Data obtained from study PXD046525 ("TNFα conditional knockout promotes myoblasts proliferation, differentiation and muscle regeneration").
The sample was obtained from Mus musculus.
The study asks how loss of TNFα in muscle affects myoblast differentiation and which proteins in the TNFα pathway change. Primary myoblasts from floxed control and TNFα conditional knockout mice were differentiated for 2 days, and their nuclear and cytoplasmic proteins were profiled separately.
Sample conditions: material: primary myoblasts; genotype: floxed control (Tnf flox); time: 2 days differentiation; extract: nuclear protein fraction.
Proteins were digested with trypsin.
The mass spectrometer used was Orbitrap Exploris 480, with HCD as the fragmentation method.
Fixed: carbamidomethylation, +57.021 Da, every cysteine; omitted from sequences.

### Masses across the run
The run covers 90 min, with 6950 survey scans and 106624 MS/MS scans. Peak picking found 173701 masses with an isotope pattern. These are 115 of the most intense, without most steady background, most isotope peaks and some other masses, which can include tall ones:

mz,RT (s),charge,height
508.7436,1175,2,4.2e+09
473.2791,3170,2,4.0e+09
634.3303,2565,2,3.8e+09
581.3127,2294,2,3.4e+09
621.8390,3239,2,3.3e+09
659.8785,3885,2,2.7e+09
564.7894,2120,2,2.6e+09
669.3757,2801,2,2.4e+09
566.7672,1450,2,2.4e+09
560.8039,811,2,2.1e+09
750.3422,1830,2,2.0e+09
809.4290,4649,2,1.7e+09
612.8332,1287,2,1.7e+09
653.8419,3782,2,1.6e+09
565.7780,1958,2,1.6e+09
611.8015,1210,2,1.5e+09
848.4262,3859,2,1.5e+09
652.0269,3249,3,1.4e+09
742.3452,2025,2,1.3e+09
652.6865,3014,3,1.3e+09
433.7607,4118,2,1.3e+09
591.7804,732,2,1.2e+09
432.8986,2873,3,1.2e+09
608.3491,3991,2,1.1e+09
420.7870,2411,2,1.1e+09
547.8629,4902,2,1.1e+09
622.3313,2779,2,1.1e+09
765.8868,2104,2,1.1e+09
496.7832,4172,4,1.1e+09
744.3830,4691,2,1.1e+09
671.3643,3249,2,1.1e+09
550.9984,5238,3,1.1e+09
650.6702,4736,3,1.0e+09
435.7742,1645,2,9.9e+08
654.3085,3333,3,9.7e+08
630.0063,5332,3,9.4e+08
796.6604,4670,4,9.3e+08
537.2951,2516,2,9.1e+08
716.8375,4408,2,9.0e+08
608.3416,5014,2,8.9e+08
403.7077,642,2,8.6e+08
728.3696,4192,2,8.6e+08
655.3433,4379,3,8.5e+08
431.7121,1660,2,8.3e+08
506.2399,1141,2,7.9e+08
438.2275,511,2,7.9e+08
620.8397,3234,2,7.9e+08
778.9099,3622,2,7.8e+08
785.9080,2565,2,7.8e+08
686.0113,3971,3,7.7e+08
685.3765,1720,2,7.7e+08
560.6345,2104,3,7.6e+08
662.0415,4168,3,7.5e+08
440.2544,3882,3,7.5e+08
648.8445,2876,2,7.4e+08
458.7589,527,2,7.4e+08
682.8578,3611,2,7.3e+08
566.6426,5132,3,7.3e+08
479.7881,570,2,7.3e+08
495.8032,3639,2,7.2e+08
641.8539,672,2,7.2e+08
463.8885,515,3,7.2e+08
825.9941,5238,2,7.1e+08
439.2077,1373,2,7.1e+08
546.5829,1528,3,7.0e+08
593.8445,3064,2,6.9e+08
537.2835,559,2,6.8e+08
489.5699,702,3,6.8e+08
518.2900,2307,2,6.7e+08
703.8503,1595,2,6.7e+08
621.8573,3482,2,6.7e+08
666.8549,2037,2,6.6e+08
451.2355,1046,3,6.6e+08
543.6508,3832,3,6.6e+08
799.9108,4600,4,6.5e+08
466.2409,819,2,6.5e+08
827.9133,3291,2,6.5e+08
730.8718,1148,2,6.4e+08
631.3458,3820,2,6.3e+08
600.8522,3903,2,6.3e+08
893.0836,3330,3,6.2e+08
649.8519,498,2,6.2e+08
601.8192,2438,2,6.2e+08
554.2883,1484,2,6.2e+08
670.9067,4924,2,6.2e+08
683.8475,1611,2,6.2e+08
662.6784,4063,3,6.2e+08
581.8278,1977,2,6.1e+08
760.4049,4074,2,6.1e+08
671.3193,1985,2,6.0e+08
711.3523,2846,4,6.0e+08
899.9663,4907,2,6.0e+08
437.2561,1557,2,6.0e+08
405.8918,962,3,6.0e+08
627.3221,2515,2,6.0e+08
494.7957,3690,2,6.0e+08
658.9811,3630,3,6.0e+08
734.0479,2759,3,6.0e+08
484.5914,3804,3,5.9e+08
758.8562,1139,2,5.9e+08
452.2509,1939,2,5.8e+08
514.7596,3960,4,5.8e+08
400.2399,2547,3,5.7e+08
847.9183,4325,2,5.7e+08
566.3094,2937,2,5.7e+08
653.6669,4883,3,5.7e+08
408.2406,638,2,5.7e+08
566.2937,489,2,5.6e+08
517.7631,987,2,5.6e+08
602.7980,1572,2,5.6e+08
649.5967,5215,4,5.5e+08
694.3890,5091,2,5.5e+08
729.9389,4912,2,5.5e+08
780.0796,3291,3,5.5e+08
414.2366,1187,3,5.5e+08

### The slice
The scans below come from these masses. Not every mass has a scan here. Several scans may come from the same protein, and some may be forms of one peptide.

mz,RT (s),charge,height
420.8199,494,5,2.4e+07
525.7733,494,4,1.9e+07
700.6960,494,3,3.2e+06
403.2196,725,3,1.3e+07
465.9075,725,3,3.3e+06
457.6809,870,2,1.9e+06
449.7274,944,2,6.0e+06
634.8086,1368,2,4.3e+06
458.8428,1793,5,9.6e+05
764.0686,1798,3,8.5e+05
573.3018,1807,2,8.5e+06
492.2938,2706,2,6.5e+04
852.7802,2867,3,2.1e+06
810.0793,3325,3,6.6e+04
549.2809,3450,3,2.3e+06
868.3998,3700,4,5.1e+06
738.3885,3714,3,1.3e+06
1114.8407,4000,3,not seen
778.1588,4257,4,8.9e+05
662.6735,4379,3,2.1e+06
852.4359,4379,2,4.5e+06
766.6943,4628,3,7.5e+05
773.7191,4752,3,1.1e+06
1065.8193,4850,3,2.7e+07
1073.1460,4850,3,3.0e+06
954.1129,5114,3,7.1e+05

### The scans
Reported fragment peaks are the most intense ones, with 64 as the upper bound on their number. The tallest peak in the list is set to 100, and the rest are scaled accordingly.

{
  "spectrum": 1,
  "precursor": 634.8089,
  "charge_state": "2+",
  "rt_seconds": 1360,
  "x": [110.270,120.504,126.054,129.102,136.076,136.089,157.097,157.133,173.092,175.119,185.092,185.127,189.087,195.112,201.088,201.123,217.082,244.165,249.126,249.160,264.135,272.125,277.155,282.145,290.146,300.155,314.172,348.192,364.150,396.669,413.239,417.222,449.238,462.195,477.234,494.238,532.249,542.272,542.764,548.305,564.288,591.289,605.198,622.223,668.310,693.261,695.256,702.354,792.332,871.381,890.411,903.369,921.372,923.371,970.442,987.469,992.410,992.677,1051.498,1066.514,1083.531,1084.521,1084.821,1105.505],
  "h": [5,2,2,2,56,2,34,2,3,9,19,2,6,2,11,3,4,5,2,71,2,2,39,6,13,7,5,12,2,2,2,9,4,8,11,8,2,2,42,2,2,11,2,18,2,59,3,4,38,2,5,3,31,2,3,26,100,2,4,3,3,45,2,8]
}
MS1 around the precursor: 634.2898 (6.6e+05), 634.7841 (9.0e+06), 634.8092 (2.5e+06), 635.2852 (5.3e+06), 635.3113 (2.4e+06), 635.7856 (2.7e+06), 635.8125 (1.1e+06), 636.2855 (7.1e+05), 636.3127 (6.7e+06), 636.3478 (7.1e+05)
Fragment annotation:
m/z 157.10: a2
m/z 175.12: y1
m/z 185.09: b2
m/z 264.14: b3-H2O
m/z 282.15: b3
m/z 417.22: y3
m/z 494.24: y9 2+
m/z 532.25: y4
m/z 542.76: y10 2+
m/z 591.29: y11 2+
m/z 702.35: y6
m/z 890.41: y8
m/z 970.44: y9-NH3
m/z 987.47: y9
m/z 1084.52: y10
Possible identities: {"SPPPGMGLN[+0.9840]QNR": "65%", "SPPPGMGLNQN[+0.9840]R": "35%"}
The site of the modification is ambiguous.
From: Splicing factor, proline- and glutamine-rich (Sfpq, Q8VIJ6)

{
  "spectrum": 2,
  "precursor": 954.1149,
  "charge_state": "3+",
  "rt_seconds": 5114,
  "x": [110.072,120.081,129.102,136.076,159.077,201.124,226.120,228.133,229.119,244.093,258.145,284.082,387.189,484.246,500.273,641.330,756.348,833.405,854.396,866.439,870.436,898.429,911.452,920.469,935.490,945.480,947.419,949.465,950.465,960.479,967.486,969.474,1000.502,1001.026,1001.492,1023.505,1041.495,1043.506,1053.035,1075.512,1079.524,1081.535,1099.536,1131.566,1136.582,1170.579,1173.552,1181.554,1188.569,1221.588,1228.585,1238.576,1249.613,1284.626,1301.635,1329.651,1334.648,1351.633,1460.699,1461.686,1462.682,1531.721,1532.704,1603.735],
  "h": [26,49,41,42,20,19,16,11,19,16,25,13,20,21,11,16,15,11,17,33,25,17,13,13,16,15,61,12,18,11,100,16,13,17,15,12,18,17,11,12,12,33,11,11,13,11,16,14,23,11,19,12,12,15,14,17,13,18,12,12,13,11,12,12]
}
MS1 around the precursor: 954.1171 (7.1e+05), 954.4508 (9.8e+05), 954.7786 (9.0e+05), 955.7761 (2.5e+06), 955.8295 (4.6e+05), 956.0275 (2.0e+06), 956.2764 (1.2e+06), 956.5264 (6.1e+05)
Fragment annotation:
m/z 110.07: Imm-H
m/z 120.08: Imm-F
m/z 129.10: y1-H2O
m/z 136.08: Imm-Y
m/z 159.08: b2
m/z 201.12: int(VE-CO)
m/z 229.12: int(VE)
m/z 258.15: b3
m/z 387.19: b4
m/z 484.25: y9 2+
m/z 500.27: b5
m/z 756.35: y7-NH3
m/z 870.44: y8
m/z 949.47: y9-H2O
m/z 950.47: y9-NH3
m/z 967.49: y9
m/z 1081.54: y10
m/z 1228.59: y11
m/z 1329.65: y12
m/z 1351.63: y24 2+
m/z 1460.70: y13
m/z 1531.72: y14
Possible identities: {"SAVELFETYSMAAMTFNPPVESSHSK": "90%"}
From: Nucleolar complex protein 3 homolog (Noc3l, Q8VI84)

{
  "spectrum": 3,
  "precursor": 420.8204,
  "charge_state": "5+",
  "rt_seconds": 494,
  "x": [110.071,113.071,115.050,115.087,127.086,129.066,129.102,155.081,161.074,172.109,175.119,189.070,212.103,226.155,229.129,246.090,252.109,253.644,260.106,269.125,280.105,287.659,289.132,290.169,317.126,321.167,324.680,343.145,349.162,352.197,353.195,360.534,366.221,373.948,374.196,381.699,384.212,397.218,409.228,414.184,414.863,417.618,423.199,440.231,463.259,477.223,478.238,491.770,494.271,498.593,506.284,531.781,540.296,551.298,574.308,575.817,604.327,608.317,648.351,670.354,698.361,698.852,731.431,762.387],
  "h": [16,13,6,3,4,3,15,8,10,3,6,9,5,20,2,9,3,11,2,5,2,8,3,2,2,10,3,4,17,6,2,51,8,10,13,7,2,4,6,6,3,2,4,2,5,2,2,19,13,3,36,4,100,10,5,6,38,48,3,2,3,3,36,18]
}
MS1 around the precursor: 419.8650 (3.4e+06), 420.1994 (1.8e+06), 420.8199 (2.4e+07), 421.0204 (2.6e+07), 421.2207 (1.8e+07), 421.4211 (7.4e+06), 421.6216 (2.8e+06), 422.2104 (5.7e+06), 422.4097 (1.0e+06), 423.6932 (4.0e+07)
Fragment annotation:
m/z 110.07: Imm-H
m/z 115.05: b2
m/z 127.09: int(GP-CO)
m/z 129.07: int(GA)
m/z 155.08: int(GP)
m/z 161.07: int(GM-CO)
m/z 175.12: y1
m/z 189.07: int(GM)
m/z 212.10: b3
m/z 226.16: int(PK)
m/z 246.09: int(GMG)
m/z 252.11: int(GGH)
m/z 253.64: y4 2+
m/z 260.11: int(MGA)
m/z 269.13: int(PGGG)
m/z 290.17: y7 3+
m/z 317.13: int(GMGA)
m/z 343.15: int(GPGM)
m/z 349.16: int(PGGH)
m/z 360.53: y10 3+
m/z 366.22: y6 2+
m/z 381.70: b10 2+
m/z 384.21: y11 3+
m/z 409.23: y3
m/z 414.18: int(PGMGA)
m/z 423.20: int(PGGGPG)
m/z 463.26: y8 2+
m/z 491.77: y9 2+
m/z 494.27: b6
m/z 506.28: y4
m/z 531.78: y10-NH3 2+
m/z 540.30: y10 2+
m/z 551.30: b7
m/z 574.31: int(PGGHPK)
m/z 575.82: y11 2+
m/z 604.33: y12 2+
m/z 608.32: b8
m/z 698.36: y14 2+
m/z 731.43: y6
m/z 762.39: b10
Possible identities: {"GGPKPGGGPGMGAPGGHPKPPHR": "99%"}
From: Splicing factor, proline- and glutamine-rich (Sfpq, Q8VIJ6)

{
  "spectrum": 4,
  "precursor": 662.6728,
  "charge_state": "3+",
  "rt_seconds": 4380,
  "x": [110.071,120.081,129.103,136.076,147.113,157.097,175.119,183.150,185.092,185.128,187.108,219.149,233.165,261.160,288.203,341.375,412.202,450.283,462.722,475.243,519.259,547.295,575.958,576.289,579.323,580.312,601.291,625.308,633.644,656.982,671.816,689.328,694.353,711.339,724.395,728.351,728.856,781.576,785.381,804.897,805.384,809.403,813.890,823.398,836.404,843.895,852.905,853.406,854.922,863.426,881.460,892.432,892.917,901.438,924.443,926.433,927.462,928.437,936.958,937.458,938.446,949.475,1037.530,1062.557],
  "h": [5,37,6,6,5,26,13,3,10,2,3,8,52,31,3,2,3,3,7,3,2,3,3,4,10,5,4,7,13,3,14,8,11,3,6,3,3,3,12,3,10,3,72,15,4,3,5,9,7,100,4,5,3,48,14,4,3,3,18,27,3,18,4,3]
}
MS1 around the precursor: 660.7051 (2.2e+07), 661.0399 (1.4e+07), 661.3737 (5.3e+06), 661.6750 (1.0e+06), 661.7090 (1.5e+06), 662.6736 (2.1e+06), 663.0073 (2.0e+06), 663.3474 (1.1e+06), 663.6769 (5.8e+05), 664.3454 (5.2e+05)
Fragment annotation:
m/z 120.08: Imm-F
m/z 129.10: int(VG-CO)
m/z 157.10: int(VG)
m/z 175.12: y1
m/z 233.17: a2
m/z 261.16: b2
m/z 412.20: y6 2+
m/z 450.28: y3
m/z 462.72: y7 2+
m/z 519.26: y8 2+
m/z 579.32: y4
m/z 671.82: y11 2+
m/z 694.35: y5
m/z 724.40: b7-NH3
m/z 728.35: y12 2+
m/z 728.86: y12 2+ isotope
m/z 785.38: y13 2+
m/z 805.38: y6-H2O
m/z 813.89: y14 2+
m/z 823.40: y6
m/z 854.92: y15-NH3 2+
m/z 863.43: y15 2+
m/z 924.44: y7
m/z 928.44: y16-NH3 2+
m/z 936.96: y16 2+
m/z 937.46: y16 2+ isotope
m/z 949.48: b9
m/z 1037.53: y8
m/z 1062.56: b10
Possible identities: {"LFVGNLPADITEDEFKR + a sodium ion in place of a proton (+21.982 Da) (site open)": "90%"}
From: Splicing factor, proline- and glutamine-rich (Sfpq, Q8VIJ6)

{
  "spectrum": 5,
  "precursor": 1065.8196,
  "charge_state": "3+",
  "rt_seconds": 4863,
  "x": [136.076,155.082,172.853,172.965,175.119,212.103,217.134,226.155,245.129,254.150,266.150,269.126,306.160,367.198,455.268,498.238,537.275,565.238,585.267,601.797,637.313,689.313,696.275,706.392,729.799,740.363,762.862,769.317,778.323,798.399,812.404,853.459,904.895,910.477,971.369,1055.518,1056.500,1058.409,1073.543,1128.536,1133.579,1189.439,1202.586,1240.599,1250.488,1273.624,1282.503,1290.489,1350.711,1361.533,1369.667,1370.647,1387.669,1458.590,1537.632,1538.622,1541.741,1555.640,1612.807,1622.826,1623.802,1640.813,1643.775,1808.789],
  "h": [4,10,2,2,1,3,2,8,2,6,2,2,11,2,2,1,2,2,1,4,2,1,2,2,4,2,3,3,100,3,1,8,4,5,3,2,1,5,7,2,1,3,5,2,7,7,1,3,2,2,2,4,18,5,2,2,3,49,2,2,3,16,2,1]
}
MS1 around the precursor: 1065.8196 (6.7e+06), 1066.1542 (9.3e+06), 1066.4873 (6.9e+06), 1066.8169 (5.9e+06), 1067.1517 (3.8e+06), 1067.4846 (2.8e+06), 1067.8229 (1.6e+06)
Fragment annotation:
m/z 136.08: Imm-Y
m/z 155.08: int(PG)
m/z 175.12: y1
m/z 212.10: int(NP)
m/z 217.13: a2
m/z 245.13: b2
m/z 254.15: int(PGV)
m/z 266.15: int(PPA)
m/z 269.13: int(NPG)
m/z 306.16: y2
m/z 367.20: int(PPAT)
m/z 455.27: b4
m/z 498.24: int(PPATM)
m/z 565.24: y5
m/z 585.27: int(PPATMS)
m/z 696.28: y6
m/z 729.80: y14 2+
m/z 769.32: y15-H2O 2+
m/z 778.32: y15 2+
m/z 853.46: b10
m/z 904.90: y18 2+
m/z 910.48: b11
m/z 971.37: y9
m/z 1058.41: y10
m/z 1073.54: b12
m/z 1189.44: y11
m/z 1202.59: b13
m/z 1273.62: b14
m/z 1290.49: y12
m/z 1361.53: y13
m/z 1369.67: b15-H2O
m/z 1370.65: b15-NH3
m/z 1387.67: b15
m/z 1458.59: y14
m/z 1537.63: y15-H2O
m/z 1538.62: y15-NH3
m/z 1541.74: b17
m/z 1555.64: y15
m/z 1612.81: a18
m/z 1640.81: b18
m/z 1808.79: y18
Possible identities: {"FPPLGGGGGIGYEANPGVPPATMSGSMMGSDMR": "95%", "PFPLGGGGGIGYEANPGVPPATMSGSMMGSDMR": "5%"}
These differ by one swap of neighbours.
From: Splicing factor, proline- and glutamine-rich (Sfpq, Q8VIJ6)

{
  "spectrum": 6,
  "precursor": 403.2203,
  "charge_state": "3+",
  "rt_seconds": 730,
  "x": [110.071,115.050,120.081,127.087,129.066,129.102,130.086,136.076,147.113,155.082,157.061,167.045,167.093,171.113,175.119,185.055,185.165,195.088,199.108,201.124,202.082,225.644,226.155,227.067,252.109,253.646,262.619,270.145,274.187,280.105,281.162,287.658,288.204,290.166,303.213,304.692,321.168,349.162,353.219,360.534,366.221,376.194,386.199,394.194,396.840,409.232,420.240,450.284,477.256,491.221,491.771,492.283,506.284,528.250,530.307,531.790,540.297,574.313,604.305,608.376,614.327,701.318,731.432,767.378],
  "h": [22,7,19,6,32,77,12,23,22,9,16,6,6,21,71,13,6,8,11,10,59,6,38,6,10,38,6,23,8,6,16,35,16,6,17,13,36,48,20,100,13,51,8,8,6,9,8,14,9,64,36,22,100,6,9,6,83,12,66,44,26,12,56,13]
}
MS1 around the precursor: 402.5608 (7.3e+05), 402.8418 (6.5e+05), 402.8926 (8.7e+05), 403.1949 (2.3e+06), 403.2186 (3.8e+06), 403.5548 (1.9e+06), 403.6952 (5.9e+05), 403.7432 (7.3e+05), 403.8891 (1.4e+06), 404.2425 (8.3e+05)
Compared with scan 3, the neutral mass is about 892.43 Da lighter. The peaks in common include scan 3's y3, y4, y4 2+, y6, y6 2+, y9 2+, y10 2+ and y10 3+.
Fragment annotation:
m/z 110.07: Imm-H
m/z 129.07: b2
m/z 175.12: y1
m/z 252.11: int(GGH)
m/z 253.65: y4 2+
m/z 349.16: int(PGGH)
m/z 360.53: y10 3+
m/z 366.22: y6 2+
m/z 409.23: y3
m/z 491.77: y9 2+
m/z 506.28: y4
m/z 540.30: y10 2+
m/z 574.31: int(PGGHPK)
m/z 731.43: y6
Possible identities: {"GAPGGHPKPPHR": "99%"}
From: Splicing factor, proline- and glutamine-rich (Sfpq, Q8VIJ6)

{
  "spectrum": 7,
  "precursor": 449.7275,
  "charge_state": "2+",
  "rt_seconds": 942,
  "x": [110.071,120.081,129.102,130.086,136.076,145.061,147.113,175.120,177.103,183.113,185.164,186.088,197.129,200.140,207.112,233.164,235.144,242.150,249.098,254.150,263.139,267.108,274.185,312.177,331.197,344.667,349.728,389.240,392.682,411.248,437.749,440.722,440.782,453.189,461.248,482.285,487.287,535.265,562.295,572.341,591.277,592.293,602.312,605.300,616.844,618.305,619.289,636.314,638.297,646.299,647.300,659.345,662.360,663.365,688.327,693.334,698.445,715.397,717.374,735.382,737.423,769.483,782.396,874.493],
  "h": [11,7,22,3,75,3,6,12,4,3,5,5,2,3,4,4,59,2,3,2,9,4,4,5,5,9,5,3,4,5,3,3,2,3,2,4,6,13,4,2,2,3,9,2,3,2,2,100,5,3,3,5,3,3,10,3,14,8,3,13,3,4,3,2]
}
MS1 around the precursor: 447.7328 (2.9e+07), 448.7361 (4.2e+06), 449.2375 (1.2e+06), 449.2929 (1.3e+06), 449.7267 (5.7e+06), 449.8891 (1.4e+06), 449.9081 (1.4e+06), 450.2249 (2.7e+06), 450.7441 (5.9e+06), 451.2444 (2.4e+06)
Fragment annotation:
m/z 136.08: Imm-Y
m/z 175.12: y1
m/z 235.14: a2
m/z 263.14: b2
m/z 440.72: prec-H2O 2+
m/z 535.27: y4
m/z 618.31: y5-H2O
m/z 619.29: y5-NH3
m/z 636.31: y5
m/z 717.37: y6-H2O
m/z 735.38: y6
Possible identities: {"YVTSCLR": "95%"}
From: Bromodomain-containing protein 4 (Brd4, Q9ESU6)

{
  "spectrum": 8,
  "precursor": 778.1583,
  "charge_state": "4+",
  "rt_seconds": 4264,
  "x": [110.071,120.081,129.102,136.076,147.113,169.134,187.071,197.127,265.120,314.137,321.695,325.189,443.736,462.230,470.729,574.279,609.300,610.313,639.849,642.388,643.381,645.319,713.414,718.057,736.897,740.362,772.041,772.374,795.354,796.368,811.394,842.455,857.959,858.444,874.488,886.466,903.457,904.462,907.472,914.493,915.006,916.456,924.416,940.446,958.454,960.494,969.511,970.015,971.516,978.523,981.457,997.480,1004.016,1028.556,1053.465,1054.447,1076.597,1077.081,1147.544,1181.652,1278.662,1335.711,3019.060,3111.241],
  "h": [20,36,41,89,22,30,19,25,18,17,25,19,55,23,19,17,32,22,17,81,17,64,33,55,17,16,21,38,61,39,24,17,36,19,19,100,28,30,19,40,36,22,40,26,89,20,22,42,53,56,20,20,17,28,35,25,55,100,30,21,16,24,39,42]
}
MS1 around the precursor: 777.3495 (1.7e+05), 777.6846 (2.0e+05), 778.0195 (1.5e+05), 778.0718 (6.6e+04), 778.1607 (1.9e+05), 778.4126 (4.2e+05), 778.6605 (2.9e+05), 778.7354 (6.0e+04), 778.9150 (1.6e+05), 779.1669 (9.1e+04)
Fragment annotation:
m/z 110.07: Imm-H
m/z 129.10: y1-H2O
m/z 147.11: y1
m/z 169.13: int(PV-CO)
m/z 197.13: int(PV)
m/z 321.70: y6 2+
m/z 325.19: int(PVQ)
m/z 470.73: b10-H2O 2+
m/z 574.28: b6
m/z 639.85: y12 2+
m/z 642.39: y6
m/z 645.32: b7
m/z 713.41: y7
m/z 718.06: y20 3+
m/z 736.90: y14 2+
m/z 811.39: b9-H2O
m/z 842.46: y8
m/z 857.96: y16 2+
m/z 907.47: y26 3+
m/z 914.49: y17 2+
m/z 916.46: b18 2+
m/z 940.45: b10-H2O
m/z 958.45: b10
m/z 969.51: y18-H2O 2+
m/z 970.02: y18-NH3 2+
m/z 971.52: y9
m/z 978.52: y18 2+
m/z 1076.60: y20 2+
m/z 1181.65: y11
m/z 1335.71: y13
Possible identities: {"SSSKPSAPSEPVQLLEHGPPLEEAPAVLDK": "99%"}
From: Striated muscle-specific serine/threonine-protein kinase (Speg, Q62407)

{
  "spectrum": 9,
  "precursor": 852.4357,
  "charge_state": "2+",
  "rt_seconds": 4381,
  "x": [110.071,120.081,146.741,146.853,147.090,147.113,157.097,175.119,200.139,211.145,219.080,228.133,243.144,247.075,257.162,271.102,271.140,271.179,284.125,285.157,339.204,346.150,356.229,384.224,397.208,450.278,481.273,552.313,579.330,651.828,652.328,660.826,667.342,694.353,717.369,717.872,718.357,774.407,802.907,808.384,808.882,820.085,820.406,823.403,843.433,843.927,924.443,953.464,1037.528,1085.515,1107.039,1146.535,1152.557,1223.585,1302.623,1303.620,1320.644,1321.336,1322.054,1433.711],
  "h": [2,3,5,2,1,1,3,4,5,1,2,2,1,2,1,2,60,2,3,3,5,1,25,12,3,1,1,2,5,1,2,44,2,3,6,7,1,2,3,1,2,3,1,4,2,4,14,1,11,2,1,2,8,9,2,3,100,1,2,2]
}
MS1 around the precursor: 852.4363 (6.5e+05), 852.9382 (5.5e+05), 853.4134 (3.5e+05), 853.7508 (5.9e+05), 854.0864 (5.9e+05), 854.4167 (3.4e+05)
Against scan 4, the neutral mass is about 282.14 Da lighter. The two peak together, so the shorter may have broken off the longer in the ion source. The peaks in common include scan 4's y1, y3, y4, y5, y6, y7 and y8. Shifted by that mass: scan 4's b9 to 667.34 (b7 here).
Fragment annotation:
m/z 120.08: Imm-F
m/z 157.10: b2
m/z 175.12: y1
m/z 200.14: int(NL-CO)
m/z 211.15: int(LP)
m/z 228.13: int(NL)
m/z 243.14: a3
m/z 271.14: b3
m/z 284.13: int(PAD)
m/z 285.16: int(GNL)
m/z 356.23: a4
m/z 384.22: b4
m/z 397.21: int(LPAD)
m/z 450.28: y3
m/z 481.27: b5
m/z 552.31: b6
m/z 579.33: y4
m/z 651.83: y11-H2O 2+
m/z 652.33: y11-H2O 2+ isotope
m/z 660.83: y11 2+
m/z 667.34: b7
m/z 694.35: y5
m/z 717.37: y12 2+
m/z 717.87: y12 2+ isotope
m/z 802.91: y14 2+
m/z 823.40: y6
m/z 843.43: prec-H2O 2+
m/z 843.93: prec-NH3 2+
m/z 924.44: y7
m/z 1037.53: y8
m/z 1152.56: y9
m/z 1223.59: y10
m/z 1302.62: y11-H2O
m/z 1303.62: y11-NH3
m/z 1320.64: y11
Possible identities: {"VGNLPADITEDEFKR": "99%"}
From: Splicing factor, proline- and glutamine-rich (Sfpq, Q8VIJ6)

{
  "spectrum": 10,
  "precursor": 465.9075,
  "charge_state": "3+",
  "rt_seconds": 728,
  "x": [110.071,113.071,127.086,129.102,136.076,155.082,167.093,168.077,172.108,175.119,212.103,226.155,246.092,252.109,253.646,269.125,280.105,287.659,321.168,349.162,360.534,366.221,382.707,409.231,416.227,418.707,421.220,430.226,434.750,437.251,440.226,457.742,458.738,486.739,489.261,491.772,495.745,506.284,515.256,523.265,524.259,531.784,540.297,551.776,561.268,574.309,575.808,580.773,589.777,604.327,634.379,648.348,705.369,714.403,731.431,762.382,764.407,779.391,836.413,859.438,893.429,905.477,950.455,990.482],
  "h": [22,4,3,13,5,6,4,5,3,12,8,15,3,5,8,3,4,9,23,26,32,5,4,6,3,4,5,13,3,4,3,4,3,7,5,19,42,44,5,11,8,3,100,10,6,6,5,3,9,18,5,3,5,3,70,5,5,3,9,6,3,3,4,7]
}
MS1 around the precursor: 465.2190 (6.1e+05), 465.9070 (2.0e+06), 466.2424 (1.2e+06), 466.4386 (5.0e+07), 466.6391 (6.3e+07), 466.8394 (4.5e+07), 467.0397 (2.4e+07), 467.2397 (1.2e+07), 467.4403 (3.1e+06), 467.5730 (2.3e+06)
Relative to scan 6, the neutral mass is about 188.06 Da heavier. The two peak together, so the shorter may have broken off the longer in the ion source. Shared peaks include scan 6's y1, y3, y4, y4 2+, y6, y6 2+, y9 2+ and y10 2+.
Fragment annotation:
m/z 110.07: Imm-H
m/z 127.09: int(PG-CO)
m/z 155.08: int(PG)
m/z 175.12: y1
m/z 212.10: int(PGG)
m/z 226.16: int(PK)
m/z 246.09: b3
m/z 252.11: int(GGH)
m/z 253.65: y4 2+
m/z 349.16: int(PGGH)
m/z 366.22: y6 2+
m/z 409.23: y3
m/z 434.75: y7 2+
m/z 489.26: y4-NH3
m/z 491.77: y9 2+
m/z 506.28: y4
m/z 531.78: y10-NH3 2+
m/z 540.30: y10 2+
m/z 574.31: int(PGGHPK)
m/z 604.33: y12 2+
m/z 634.38: y5
m/z 714.40: y6-NH3
m/z 731.43: y6
Possible identities: {"GMGAPGGHPKPPHR": "99%"}
From: Splicing factor, proline- and glutamine-rich (Sfpq, Q8VIJ6)

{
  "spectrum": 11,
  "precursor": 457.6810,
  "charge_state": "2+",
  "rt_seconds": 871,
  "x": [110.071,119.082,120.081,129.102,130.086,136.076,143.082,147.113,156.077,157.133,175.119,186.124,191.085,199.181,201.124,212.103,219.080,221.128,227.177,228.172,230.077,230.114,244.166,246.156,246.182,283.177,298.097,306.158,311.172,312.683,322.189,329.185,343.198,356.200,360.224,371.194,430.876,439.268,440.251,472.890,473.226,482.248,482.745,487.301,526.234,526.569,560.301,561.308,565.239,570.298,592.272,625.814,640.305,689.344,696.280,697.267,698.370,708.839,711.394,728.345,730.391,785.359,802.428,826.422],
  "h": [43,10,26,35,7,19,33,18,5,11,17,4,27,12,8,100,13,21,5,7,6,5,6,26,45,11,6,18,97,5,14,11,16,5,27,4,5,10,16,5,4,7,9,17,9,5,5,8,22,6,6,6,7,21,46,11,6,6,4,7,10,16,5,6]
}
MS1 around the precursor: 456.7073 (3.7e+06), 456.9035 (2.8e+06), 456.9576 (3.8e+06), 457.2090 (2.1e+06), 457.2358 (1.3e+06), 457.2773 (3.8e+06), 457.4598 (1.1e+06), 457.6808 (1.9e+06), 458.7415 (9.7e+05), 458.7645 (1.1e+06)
Fragment annotation:
m/z 175.12: y1
m/z 191.09: a2
m/z 219.08: b2
m/z 306.16: y2
m/z 565.24: y5
m/z 696.28: y6
Possible identities: {"SMMGSDMR": "50%"}
From: Splicing factor, proline- and glutamine-rich (Sfpq, Q8VIJ6), if the peptide is right

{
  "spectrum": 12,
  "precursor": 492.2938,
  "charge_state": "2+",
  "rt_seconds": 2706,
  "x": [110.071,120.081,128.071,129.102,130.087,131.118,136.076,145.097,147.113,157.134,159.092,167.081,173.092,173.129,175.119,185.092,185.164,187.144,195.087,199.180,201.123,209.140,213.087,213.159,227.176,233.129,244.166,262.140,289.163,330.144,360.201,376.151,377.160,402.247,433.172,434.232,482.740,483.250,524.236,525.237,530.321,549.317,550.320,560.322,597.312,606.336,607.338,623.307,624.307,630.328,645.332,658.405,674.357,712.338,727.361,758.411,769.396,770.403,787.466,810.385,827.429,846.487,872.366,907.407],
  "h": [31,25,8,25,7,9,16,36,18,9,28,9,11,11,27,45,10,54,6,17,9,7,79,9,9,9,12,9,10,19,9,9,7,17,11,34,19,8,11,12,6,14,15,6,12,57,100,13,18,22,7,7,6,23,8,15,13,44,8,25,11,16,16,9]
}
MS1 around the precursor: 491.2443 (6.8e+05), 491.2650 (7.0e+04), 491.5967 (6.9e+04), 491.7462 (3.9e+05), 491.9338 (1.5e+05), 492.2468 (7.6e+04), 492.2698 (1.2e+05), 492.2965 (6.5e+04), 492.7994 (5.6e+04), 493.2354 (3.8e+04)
Fragment annotation: no assignments
Possible identities: unknown

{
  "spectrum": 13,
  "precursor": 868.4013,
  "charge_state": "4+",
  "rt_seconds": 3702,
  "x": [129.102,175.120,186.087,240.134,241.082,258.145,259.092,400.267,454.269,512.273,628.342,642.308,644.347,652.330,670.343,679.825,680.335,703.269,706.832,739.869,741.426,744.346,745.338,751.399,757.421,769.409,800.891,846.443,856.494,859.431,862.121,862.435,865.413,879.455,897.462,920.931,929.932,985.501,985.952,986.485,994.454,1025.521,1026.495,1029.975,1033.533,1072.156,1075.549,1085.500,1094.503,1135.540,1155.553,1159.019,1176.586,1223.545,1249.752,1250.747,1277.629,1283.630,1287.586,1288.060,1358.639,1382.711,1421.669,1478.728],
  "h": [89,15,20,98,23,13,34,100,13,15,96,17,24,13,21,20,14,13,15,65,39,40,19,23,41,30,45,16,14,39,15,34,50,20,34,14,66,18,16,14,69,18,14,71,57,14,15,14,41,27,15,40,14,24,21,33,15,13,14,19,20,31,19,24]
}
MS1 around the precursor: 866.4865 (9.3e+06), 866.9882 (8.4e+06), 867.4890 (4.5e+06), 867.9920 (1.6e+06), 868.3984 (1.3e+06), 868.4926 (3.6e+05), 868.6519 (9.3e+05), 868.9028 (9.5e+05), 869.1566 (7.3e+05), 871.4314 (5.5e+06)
Fragment annotation:
m/z 129.10: y1-H2O
m/z 240.13: b2-H2O
m/z 241.08: int(EE-H2O)
m/z 258.15: b2
m/z 259.09: int(EE)
m/z 400.27: y3
m/z 454.27: b4
m/z 512.27: int(PVTDV)
m/z 642.31: b11 2+
m/z 644.35: y5
m/z 652.33: b6-H2O
m/z 670.34: b6
m/z 679.83: y11 2+
m/z 706.83: b12 2+
m/z 744.35: y12 2+
m/z 751.40: b7-H2O
m/z 757.42: y6
m/z 769.41: b7
m/z 800.89: y13 2+
m/z 856.49: y7
m/z 865.41: y14 2+
m/z 879.46: b8-H2O
m/z 897.46: b8
m/z 920.93: y15-H2O 2+
m/z 929.93: y15 2+
m/z 985.95: y16-NH3 2+
m/z 994.45: y16 2+
m/z 1025.52: b9
m/z 1029.98: y17 2+
m/z 1085.50: y18-H2O 2+
m/z 1094.50: y18 2+
m/z 1159.02: y19 2+
m/z 1223.55: y20 2+
m/z 1283.63: b11
m/z 1287.59: y21 2+
m/z 1358.64: y11
Possible identities: {"EKPVTDVQQEEEAEEELEDEEEVIEDPRK": "99%"}
From: Nucleolar complex protein 3 homolog (Noc3l, Q8VI84)

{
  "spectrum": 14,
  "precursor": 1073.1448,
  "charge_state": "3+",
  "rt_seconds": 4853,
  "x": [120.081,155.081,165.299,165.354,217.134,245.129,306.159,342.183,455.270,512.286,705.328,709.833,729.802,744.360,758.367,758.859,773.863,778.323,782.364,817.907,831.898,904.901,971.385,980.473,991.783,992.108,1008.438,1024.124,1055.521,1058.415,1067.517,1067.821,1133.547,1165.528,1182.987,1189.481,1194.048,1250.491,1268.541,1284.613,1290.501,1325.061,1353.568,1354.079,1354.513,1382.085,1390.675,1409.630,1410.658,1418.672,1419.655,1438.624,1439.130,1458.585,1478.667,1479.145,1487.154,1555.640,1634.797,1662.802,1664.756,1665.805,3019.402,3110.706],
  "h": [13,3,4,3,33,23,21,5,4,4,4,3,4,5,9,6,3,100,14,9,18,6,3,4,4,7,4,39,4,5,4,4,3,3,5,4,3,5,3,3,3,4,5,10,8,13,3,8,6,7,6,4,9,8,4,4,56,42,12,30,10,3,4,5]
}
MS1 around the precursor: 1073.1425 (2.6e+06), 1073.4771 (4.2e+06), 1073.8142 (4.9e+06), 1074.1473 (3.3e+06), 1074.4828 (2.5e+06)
Fragment annotation:
m/z 120.08: Imm-F
m/z 155.08: int(PG)
m/z 217.13: a2
m/z 245.13: b2
m/z 306.16: y2
m/z 342.18: b3
m/z 455.27: b4
m/z 512.29: b5
m/z 729.80: y14 2+
m/z 778.32: y15 2+
m/z 904.90: y18 2+
m/z 971.39: y9
m/z 1024.12: y32 3+
m/z 1055.52: b12-H2O
m/z 1058.42: y10
m/z 1182.99: y23 2+
m/z 1290.50: y12
m/z 1325.06: y27 2+
m/z 1353.57: y28 2+
m/z 1354.08: y28 2+ isotope
m/z 1382.09: y29 2+
m/z 1409.63: b15
m/z 1438.62: y30 2+
m/z 1439.13: y30 2+ isotope
m/z 1458.59: y14
m/z 1487.15: y31 2+
m/z 1555.64: y15
m/z 1634.80: a18
m/z 1662.80: b18
Possible identities: {"FPPLGGGGGIGYEANPGVPPATMSGSMMGSDMR, carrying a sodium ion in place of a proton (+21.982 Da) at an undetermined site": "40%"}
From: Splicing factor, proline- and glutamine-rich (Sfpq, Q8VIJ6), if the peptide is right

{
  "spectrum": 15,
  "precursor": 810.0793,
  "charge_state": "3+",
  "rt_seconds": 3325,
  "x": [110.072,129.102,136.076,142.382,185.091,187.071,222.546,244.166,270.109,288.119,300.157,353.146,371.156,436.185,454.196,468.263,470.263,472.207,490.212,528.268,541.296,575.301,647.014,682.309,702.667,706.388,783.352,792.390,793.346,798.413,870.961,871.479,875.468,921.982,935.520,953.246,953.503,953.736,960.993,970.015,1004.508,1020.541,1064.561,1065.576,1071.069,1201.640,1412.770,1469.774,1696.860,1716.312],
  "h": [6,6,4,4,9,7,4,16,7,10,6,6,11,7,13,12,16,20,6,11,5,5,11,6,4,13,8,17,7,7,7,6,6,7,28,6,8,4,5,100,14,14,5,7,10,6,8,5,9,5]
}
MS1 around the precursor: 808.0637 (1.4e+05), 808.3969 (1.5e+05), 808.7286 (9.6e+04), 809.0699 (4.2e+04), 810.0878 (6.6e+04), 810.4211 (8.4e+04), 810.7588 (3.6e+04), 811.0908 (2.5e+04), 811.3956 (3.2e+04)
Fragment annotation:
m/z 110.07: Imm-H
m/z 129.10: y1-H2O
m/z 185.09: int(PS)
m/z 187.07: b2
m/z 244.17: y2
m/z 270.11: b3-H2O
m/z 288.12: b3
m/z 300.16: int(TTP)
m/z 371.16: b4-H2O
m/z 468.26: y9 2+
m/z 470.26: y4
m/z 472.21: b5-H2O
m/z 490.21: b5
m/z 528.27: int(PTTID)
m/z 541.30: y5
m/z 706.39: y13 2+
m/z 870.96: y16 2+
m/z 935.52: y9
m/z 960.99: y18-H2O 2+
m/z 970.02: y18 2+
m/z 1020.54: y19 2+
m/z 1064.56: y10
m/z 1071.07: y20 2+
m/z 1201.64: y11
Possible identities: {"ADTTTPTTIDPIHEPPSLAPEPK": "99%"}
From: Bromodomain-containing protein 4 (Brd4, Q9ESU6)

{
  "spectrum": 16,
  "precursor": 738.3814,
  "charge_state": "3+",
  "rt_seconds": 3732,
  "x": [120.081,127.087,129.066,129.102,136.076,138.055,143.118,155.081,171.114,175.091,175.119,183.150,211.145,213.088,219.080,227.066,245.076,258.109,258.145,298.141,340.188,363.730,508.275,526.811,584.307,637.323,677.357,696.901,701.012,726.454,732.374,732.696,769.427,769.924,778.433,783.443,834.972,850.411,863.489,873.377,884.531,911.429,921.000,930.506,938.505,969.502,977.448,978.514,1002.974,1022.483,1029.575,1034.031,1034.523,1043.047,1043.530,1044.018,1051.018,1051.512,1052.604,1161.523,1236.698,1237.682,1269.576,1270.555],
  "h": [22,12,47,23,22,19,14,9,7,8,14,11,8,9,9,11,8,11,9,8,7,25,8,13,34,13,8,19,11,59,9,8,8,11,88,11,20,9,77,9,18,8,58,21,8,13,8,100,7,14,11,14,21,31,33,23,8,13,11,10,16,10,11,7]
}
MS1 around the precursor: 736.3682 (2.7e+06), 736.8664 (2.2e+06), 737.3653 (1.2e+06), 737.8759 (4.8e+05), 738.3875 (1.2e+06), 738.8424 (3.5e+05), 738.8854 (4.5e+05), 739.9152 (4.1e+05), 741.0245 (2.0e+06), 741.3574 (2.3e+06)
Fragment annotation:
m/z 129.07: b2
m/z 136.08: Imm-Y
m/z 143.12: int(GI-CO)
m/z 171.11: int(GI)
m/z 175.12: y1
m/z 183.15: int(PL-CO)
m/z 211.15: int(PL)
m/z 227.07: int(ED-H2O)
m/z 245.08: int(ED)
m/z 258.11: b3
m/z 340.19: int(PLE)
m/z 363.73: y6 2+
m/z 526.81: y10 2+
m/z 696.90: y13 2+
m/z 726.45: y6
m/z 732.37: prec-H2O 3+
m/z 732.70: prec-NH3 3+
m/z 769.43: y14-H2O 2+
m/z 769.92: y14-NH3 2+
m/z 778.43: y14 2+
m/z 834.97: y15 2+
m/z 863.49: y16 2+
m/z 884.53: y8
m/z 921.00: y17 2+
m/z 969.50: y18-H2O 2+
m/z 977.45: b9
m/z 978.51: y18 2+
m/z 1034.03: y19-H2O 2+
m/z 1034.52: y19-NH3 2+
m/z 1043.05: y19 2+
m/z 1052.60: y10
m/z 1161.52: b11
m/z 1236.70: y12
Possible identities: {"GAEDDGIYRPSPAGTPLELVR": "99%"}
From: Striated muscle-specific serine/threonine-protein kinase (Speg, Q62407)

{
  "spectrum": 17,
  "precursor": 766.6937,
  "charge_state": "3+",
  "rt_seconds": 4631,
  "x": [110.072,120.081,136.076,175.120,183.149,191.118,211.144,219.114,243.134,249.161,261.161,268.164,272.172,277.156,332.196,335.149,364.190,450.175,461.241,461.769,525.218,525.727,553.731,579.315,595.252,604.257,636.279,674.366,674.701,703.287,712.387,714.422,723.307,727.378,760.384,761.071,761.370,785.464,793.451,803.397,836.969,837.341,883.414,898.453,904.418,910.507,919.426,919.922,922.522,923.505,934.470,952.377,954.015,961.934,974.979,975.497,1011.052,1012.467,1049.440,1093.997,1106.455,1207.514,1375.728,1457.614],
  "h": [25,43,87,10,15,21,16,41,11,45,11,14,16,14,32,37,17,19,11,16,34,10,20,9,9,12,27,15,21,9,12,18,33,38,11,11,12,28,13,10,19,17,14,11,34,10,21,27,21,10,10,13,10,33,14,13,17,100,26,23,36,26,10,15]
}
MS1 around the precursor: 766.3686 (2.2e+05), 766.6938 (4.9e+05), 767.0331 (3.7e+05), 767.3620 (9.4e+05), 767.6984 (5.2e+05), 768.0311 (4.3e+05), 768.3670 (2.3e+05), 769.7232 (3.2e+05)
Fragment annotation:
m/z 120.08: Imm-F
m/z 136.08: Imm-Y
m/z 175.12: y1
m/z 183.15: int(PL-CO)
m/z 191.12: a2
m/z 211.14: int(PL)
m/z 219.11: b2
m/z 243.13: int(LE)
m/z 261.16: int(FL)
m/z 268.16: int(PLG)
m/z 332.20: b3
m/z 335.15: y2
m/z 364.19: int(LSY)
m/z 450.18: y3
m/z 461.24: b4
m/z 525.22: y9 2+
m/z 553.73: y10 2+
m/z 595.25: y11-H2O 2+
m/z 604.26: y11 2+
m/z 636.28: y5
m/z 723.31: y6
m/z 837.34: y7
m/z 910.51: b9-H2O
m/z 919.43: y17 2+
m/z 919.92: y17 2+ isotope
m/z 952.38: y8
m/z 1049.44: y9
m/z 1106.46: y10
m/z 1207.51: y11
m/z 1457.61: y13
Possible identities: {"AFLEPLGLSYTGPDNSSVDCR": "99%"}
From: Leukocyte receptor cluster (LRC) member 8 (Leng8, D3YWS8)

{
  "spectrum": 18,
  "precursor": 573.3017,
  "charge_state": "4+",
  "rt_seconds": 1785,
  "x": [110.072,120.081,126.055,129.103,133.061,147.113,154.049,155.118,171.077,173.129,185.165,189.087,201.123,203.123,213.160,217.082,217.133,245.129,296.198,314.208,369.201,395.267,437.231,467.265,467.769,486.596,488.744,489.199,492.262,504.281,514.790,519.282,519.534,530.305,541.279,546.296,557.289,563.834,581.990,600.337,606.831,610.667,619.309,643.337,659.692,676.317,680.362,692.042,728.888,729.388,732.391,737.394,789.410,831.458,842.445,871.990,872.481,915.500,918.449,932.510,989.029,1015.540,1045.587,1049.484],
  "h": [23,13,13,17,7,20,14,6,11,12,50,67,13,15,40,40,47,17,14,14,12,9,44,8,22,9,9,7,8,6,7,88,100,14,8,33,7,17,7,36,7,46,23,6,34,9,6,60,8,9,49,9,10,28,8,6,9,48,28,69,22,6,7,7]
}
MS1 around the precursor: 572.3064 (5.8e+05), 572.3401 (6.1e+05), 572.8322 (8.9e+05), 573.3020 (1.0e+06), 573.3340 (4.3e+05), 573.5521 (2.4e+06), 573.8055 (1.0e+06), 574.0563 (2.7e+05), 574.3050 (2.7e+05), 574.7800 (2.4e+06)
Fragment annotation:
m/z 110.07: Imm-H
m/z 120.08: Imm-F
m/z 129.10: y1-H2O
m/z 147.11: y1
m/z 189.09: a2
m/z 217.08: b2
m/z 369.20: y6 2+
m/z 519.28: y18 4+
m/z 519.53: y18 4+ isotope
m/z 530.31: y9 2+
m/z 600.34: y5
m/z 610.67: y16 3+
m/z 659.69: y17 3+
m/z 692.04: y18 3+
m/z 737.39: y6
m/z 871.99: y15 2+
m/z 915.50: y16 2+
m/z 989.03: y17 2+
Possible identities: {"SEPFSTSLRPEPPKHPENIK": "90%"}
From: Bromodomain-containing protein 4 (Brd4, Q9ESU6)

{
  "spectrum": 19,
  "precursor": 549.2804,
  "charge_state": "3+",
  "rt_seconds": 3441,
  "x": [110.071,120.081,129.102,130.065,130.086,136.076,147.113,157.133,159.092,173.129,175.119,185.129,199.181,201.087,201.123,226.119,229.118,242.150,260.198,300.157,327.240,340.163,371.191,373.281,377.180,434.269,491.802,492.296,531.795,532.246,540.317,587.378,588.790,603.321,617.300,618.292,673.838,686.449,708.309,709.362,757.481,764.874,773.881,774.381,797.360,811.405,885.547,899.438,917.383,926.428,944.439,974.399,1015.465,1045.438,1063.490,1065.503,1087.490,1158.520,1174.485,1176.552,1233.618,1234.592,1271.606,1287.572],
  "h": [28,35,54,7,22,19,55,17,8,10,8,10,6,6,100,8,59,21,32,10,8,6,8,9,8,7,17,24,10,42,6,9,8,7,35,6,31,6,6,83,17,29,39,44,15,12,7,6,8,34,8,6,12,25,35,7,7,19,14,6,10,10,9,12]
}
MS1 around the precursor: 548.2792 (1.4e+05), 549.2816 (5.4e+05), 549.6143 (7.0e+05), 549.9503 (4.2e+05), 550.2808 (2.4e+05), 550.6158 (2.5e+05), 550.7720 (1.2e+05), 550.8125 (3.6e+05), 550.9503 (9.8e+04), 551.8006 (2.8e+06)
Fragment annotation:
m/z 110.07: Imm-H
m/z 129.10: y1-H2O
m/z 130.09: y1-NH3
m/z 136.08: Imm-Y
m/z 147.11: y1
m/z 157.13: int(AL-CO)
m/z 185.13: int(AL)
m/z 201.09: int(EA)
m/z 201.12: a2
m/z 229.12: b2
m/z 242.15: int(ALG)
m/z 260.20: y2
m/z 300.16: b3
m/z 371.19: int(EALG)
m/z 373.28: y3
m/z 532.25: y8 2+
m/z 588.79: y9 2+
m/z 617.30: y10 2+
m/z 673.84: y11 2+
m/z 709.36: y12 2+
m/z 764.87: y13-H2O 2+
m/z 773.88: y13 2+
m/z 774.38: y13 2+ isotope
m/z 811.41: y6
m/z 926.43: y7
m/z 1063.49: y8
m/z 1158.52: b10
Possible identities: {"VEALGLHDYCDIIK": "99%"}
From: Bromodomain-containing protein 4 (Brd4, Q9ESU6)

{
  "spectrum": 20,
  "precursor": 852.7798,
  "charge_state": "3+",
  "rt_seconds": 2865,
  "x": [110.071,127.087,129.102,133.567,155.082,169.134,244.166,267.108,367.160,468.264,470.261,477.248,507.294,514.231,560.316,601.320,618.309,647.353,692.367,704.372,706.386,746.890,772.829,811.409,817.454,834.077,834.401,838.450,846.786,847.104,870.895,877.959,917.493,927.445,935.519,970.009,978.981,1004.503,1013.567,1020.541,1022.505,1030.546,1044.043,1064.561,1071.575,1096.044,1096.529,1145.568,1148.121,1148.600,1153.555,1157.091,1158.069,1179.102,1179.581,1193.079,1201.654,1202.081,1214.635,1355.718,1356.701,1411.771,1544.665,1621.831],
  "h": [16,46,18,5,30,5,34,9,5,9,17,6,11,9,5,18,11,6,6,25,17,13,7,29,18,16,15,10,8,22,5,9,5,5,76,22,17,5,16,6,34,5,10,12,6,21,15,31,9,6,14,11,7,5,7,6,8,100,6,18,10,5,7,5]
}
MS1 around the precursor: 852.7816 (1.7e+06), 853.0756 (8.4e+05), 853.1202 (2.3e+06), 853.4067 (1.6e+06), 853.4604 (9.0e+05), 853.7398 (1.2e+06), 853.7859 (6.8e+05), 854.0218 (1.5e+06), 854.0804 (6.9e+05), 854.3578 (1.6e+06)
Compared with scan 15, this peptide measures about 128.10 Da heavier. The peaks in common include that scan's y2, y4, y9, y9 2+, y10, y13 2+, y18 2+ and y19 2+. Moved by the same mass: that scan's b5 to 618.31 (b6 here).
Fragment annotation:
m/z 110.07: Imm-H
m/z 129.10: y1-H2O
m/z 244.17: y2
m/z 267.11: int(HE)
m/z 468.26: y9 2+
m/z 470.26: y4
m/z 477.25: int(PIHE)
m/z 601.32: y11 2+
m/z 618.31: b6
m/z 706.39: y13 2+
m/z 746.89: b14 2+
m/z 811.41: b15 2+
m/z 838.45: y8
m/z 846.79: prec-H2O 3+
m/z 847.10: prec-NH3 3+
m/z 917.49: y9-H2O
m/z 935.52: y9
m/z 970.01: y18 2+
m/z 1020.54: y19 2+
m/z 1030.55: b10
m/z 1044.04: b20 2+
m/z 1064.56: y10
m/z 1145.57: b11
m/z 1157.09: b22 2+
m/z 1179.10: y22 2+
m/z 1214.64: y23 2+
m/z 1355.72: b13
m/z 1411.77: y13
m/z 1621.83: b15
Possible identities: {"KADTTTPTTIDPIHEPPSLAPEPK": "99%"}
From: Bromodomain-containing protein 4 (Brd4, Q9ESU6)

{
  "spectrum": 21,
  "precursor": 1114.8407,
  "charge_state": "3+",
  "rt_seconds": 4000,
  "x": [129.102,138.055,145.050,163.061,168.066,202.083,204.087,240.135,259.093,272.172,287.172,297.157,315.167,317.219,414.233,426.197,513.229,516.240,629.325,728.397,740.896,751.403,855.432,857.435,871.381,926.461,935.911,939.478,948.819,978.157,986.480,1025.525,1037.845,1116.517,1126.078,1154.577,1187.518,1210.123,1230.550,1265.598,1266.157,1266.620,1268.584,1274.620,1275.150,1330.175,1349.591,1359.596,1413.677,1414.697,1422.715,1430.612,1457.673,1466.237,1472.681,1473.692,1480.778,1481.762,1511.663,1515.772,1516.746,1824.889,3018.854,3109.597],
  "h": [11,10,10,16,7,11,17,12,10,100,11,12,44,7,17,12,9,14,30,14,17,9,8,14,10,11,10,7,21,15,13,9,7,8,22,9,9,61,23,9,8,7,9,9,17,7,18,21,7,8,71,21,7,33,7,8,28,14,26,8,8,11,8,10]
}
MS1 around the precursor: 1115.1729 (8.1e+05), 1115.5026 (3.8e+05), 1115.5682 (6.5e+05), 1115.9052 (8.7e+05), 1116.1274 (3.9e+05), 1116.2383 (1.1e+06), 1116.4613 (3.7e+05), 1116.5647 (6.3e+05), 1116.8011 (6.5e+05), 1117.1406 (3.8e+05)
Fragment annotation:
m/z 240.14: b2-H2O
m/z 272.17: y2
m/z 315.17: y5 2+
m/z 516.24: y4
m/z 629.33: y5
m/z 728.40: y6
m/z 751.40: b7-H2O
m/z 857.44: y7
m/z 871.38: b15 2+
m/z 935.91: b16 2+
m/z 986.48: y8
m/z 1025.53: b9
m/z 1154.58: b10
m/z 1230.55: y10
m/z 1265.60: b11-H2O
m/z 1359.60: y11
m/z 1472.68: y12
m/z 1473.69: y12 isotope
Possible identities: {"EKPVTDVQQEEEAEEELEDEEEVIEDPR": "90%"}
From: Nucleolar complex protein 3 homolog (Noc3l, Q8VI84)

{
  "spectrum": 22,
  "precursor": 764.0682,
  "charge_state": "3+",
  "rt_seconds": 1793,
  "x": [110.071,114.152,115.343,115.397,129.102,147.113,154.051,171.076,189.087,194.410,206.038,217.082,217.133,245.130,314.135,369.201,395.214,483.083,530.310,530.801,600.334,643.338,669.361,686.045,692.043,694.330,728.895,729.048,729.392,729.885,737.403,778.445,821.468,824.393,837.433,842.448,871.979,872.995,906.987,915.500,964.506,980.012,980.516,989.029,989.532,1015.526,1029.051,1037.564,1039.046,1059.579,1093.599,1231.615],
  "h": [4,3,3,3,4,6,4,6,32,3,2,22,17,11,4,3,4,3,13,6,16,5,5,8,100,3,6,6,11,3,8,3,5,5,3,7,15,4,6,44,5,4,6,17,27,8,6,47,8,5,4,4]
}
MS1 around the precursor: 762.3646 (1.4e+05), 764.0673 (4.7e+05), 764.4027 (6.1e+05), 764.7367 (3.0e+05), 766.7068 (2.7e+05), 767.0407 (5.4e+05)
The same neutral mass as scan 18, in a different charge state and at about the same time. Recurring here: that scan's y5, y6, y6 2+, y9 2+, y15 2+, y16 2+, y17 2+ and y18 3+.
Fragment annotation:
m/z 110.07: Imm-H
m/z 129.10: y1-H2O
m/z 147.11: y1
m/z 189.09: a2
m/z 217.08: b2
m/z 217.13: int(PF-CO)
m/z 245.13: int(PF)
m/z 314.14: b3
m/z 369.20: y6 2+
m/z 530.31: y9 2+
m/z 600.33: y5
m/z 643.34: y11 2+
m/z 692.04: y18 3+
m/z 737.40: y6
m/z 821.47: y14 2+
m/z 837.43: b15-NH3 2+
m/z 871.98: y15 2+
m/z 906.99: y16-NH3 2+
m/z 915.50: y16 2+
m/z 980.01: y17-H2O 2+
m/z 980.52: y17-NH3 2+
m/z 989.03: y17 2+
m/z 989.53: y17 2+ isotope
m/z 1029.05: y18-NH3 2+
m/z 1037.56: y18 2+
m/z 1059.58: y9
m/z 1231.62: b11
Possible identities: {"SEPFSTSLRPEPPKHPENIK": "99%"}
From: Bromodomain-containing protein 4 (Brd4, Q9ESU6)

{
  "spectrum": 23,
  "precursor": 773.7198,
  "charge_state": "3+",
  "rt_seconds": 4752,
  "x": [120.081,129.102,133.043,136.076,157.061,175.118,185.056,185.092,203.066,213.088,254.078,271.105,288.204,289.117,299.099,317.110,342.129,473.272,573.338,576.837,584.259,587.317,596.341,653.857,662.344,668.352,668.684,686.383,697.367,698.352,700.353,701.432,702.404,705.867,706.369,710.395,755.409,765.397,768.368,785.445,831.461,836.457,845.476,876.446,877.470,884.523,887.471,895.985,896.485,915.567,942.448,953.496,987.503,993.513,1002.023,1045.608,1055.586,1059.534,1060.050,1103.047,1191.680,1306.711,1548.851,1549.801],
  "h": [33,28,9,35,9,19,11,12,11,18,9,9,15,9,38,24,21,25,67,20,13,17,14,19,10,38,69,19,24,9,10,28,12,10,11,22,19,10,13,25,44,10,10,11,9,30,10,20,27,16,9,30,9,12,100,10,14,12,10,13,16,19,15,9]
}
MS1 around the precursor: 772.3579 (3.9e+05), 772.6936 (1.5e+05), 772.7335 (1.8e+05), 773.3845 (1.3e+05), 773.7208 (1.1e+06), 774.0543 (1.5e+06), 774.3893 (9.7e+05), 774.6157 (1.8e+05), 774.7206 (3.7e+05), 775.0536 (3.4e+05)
Fragment annotation:
m/z 120.08: Imm-F
m/z 175.12: y1
m/z 185.06: b2-H2O
m/z 185.09: int(PS)
m/z 203.07: b2
m/z 213.09: int(PD)
m/z 288.20: y2
m/z 289.12: a3
m/z 299.10: b3-H2O
m/z 317.11: b3
m/z 342.13: int(PDE)
m/z 573.34: y5
m/z 584.26: int(PDEIE)
m/z 596.34: y10 2+
m/z 653.86: y11 2+
m/z 668.35: y17 3+
m/z 668.68: y17 3+ isotope
m/z 701.43: y6
m/z 706.37: y18 3+
m/z 710.40: y12 2+
m/z 831.46: y14 2+
m/z 887.47: y15-NH3 2+
m/z 895.99: y15 2+
m/z 896.49: y15 2+ isotope
m/z 915.57: y8
m/z 953.50: y16 2+
m/z 993.51: y17-NH3 2+
m/z 1002.02: y17 2+
m/z 1191.68: y10
m/z 1306.71: y11
Possible identities: {"N[+0.9840]SNPDEIEIDFETLKPSTLR": "75%", "NSN[+0.9840]PDEIEIDFETLKPSTLR": "20%"}
The site of the modification is ambiguous.
From: Bromodomain-containing protein 4 (Brd4, Q9ESU6)

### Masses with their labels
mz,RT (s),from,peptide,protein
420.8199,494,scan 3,GGPKPGGGPGMGAPGGHPKPPHR,Sfpq
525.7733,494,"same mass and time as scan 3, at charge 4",GGPKPGGGPGMGAPGGHPKPPHR,Sfpq
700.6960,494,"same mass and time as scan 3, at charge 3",GGPKPGGGPGMGAPGGHPKPPHR,Sfpq
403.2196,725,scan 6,GAPGGHPKPPHR,Sfpq
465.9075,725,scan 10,GMGAPGGHPKPPHR,Sfpq
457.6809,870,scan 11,SMMGSDMR (only a guess),"Sfpq, if the peptide is right"
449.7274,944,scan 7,YVTSCLR,Brd4
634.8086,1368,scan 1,SPPPGMGLN[+0.9840]QNR (site uncertain),Sfpq
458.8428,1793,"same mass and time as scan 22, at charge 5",SEPFSTSLRPEPPKHPENIK,Brd4
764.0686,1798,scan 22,SEPFSTSLRPEPPKHPENIK,Brd4
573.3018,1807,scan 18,SEPFSTSLRPEPPKHPENIK,Brd4
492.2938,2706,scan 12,no label,-
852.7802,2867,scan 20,KADTTTPTTIDPIHEPPSLAPEPK,Brd4
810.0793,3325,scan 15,ADTTTPTTIDPIHEPPSLAPEPK,Brd4
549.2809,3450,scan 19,VEALGLHDYCDIIK,Brd4
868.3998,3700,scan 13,EKPVTDVQQEEEAEEELEDEEEVIEDPRK,Noc3l
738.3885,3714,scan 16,GAEDDGIYRPSPAGTPLELVR,Speg
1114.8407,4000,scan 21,EKPVTDVQQEEEAEEELEDEEEVIEDPR,Noc3l
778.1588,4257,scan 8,SSSKPSAPSEPVQLLEHGPPLEEAPAVLDK,Speg
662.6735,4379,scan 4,"LFVGNLPADITEDEFKR plus a sodium ion in place of a proton (+21.982 Da), site not determined",Sfpq
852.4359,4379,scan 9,VGNLPADITEDEFKR,Sfpq
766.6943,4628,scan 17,AFLEPLGLSYTGPDNSSVDCR,Leng8
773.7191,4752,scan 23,N[+0.9840]SNPDEIEIDFETLKPSTLR (site uncertain),Brd4
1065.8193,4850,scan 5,FPPLGGGGGIGYEANPGVPPATMSGSMMGSDMR,Sfpq
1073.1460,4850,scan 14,FPPLGGGGGIGYEANPGVPPATMSGSMMGSDMR with a sodium ion in place of a proton (+21.982 Da); the site is not settled (only a guess),"Sfpq, if the peptide is right"
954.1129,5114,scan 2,SAVELFETYSMAAMTFNPPVESSHSK,Noc3l

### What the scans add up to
- Scans 1, 3, 4, 5, 6, 9 and 10: 7 peptides of Splicing factor, proline- and glutamine-rich (Sfpq, Q8VIJ6). These scans cover residues 33-44, 206-228, 291-307 and 623-655 of its 699 residues. Scans 11 and 14 may belong here too.
- Scans 2, 13 and 21: 3 peptides of Nucleolar complex protein 3 homolog (Noc3l, Q8VI84). These scans cover residues 167-195 and 730-755 of its 807 residues.
- Scans 7, 15, 18, 19, 20, 22 and 23: 6 peptides of Bromodomain-containing protein 4 (Brd4, Q9ESU6). These scans cover residues 292-315, 383-396, 647-666, 671-677 and 1158-1177 of its 1400 residues.
- Scans 8 and 16: 2 peptides of Striated muscle-specific serine/threonine-protein kinase (Speg, Q62407). These scans cover residues 1371-1400 and 2369-2389 of its 3262 residues.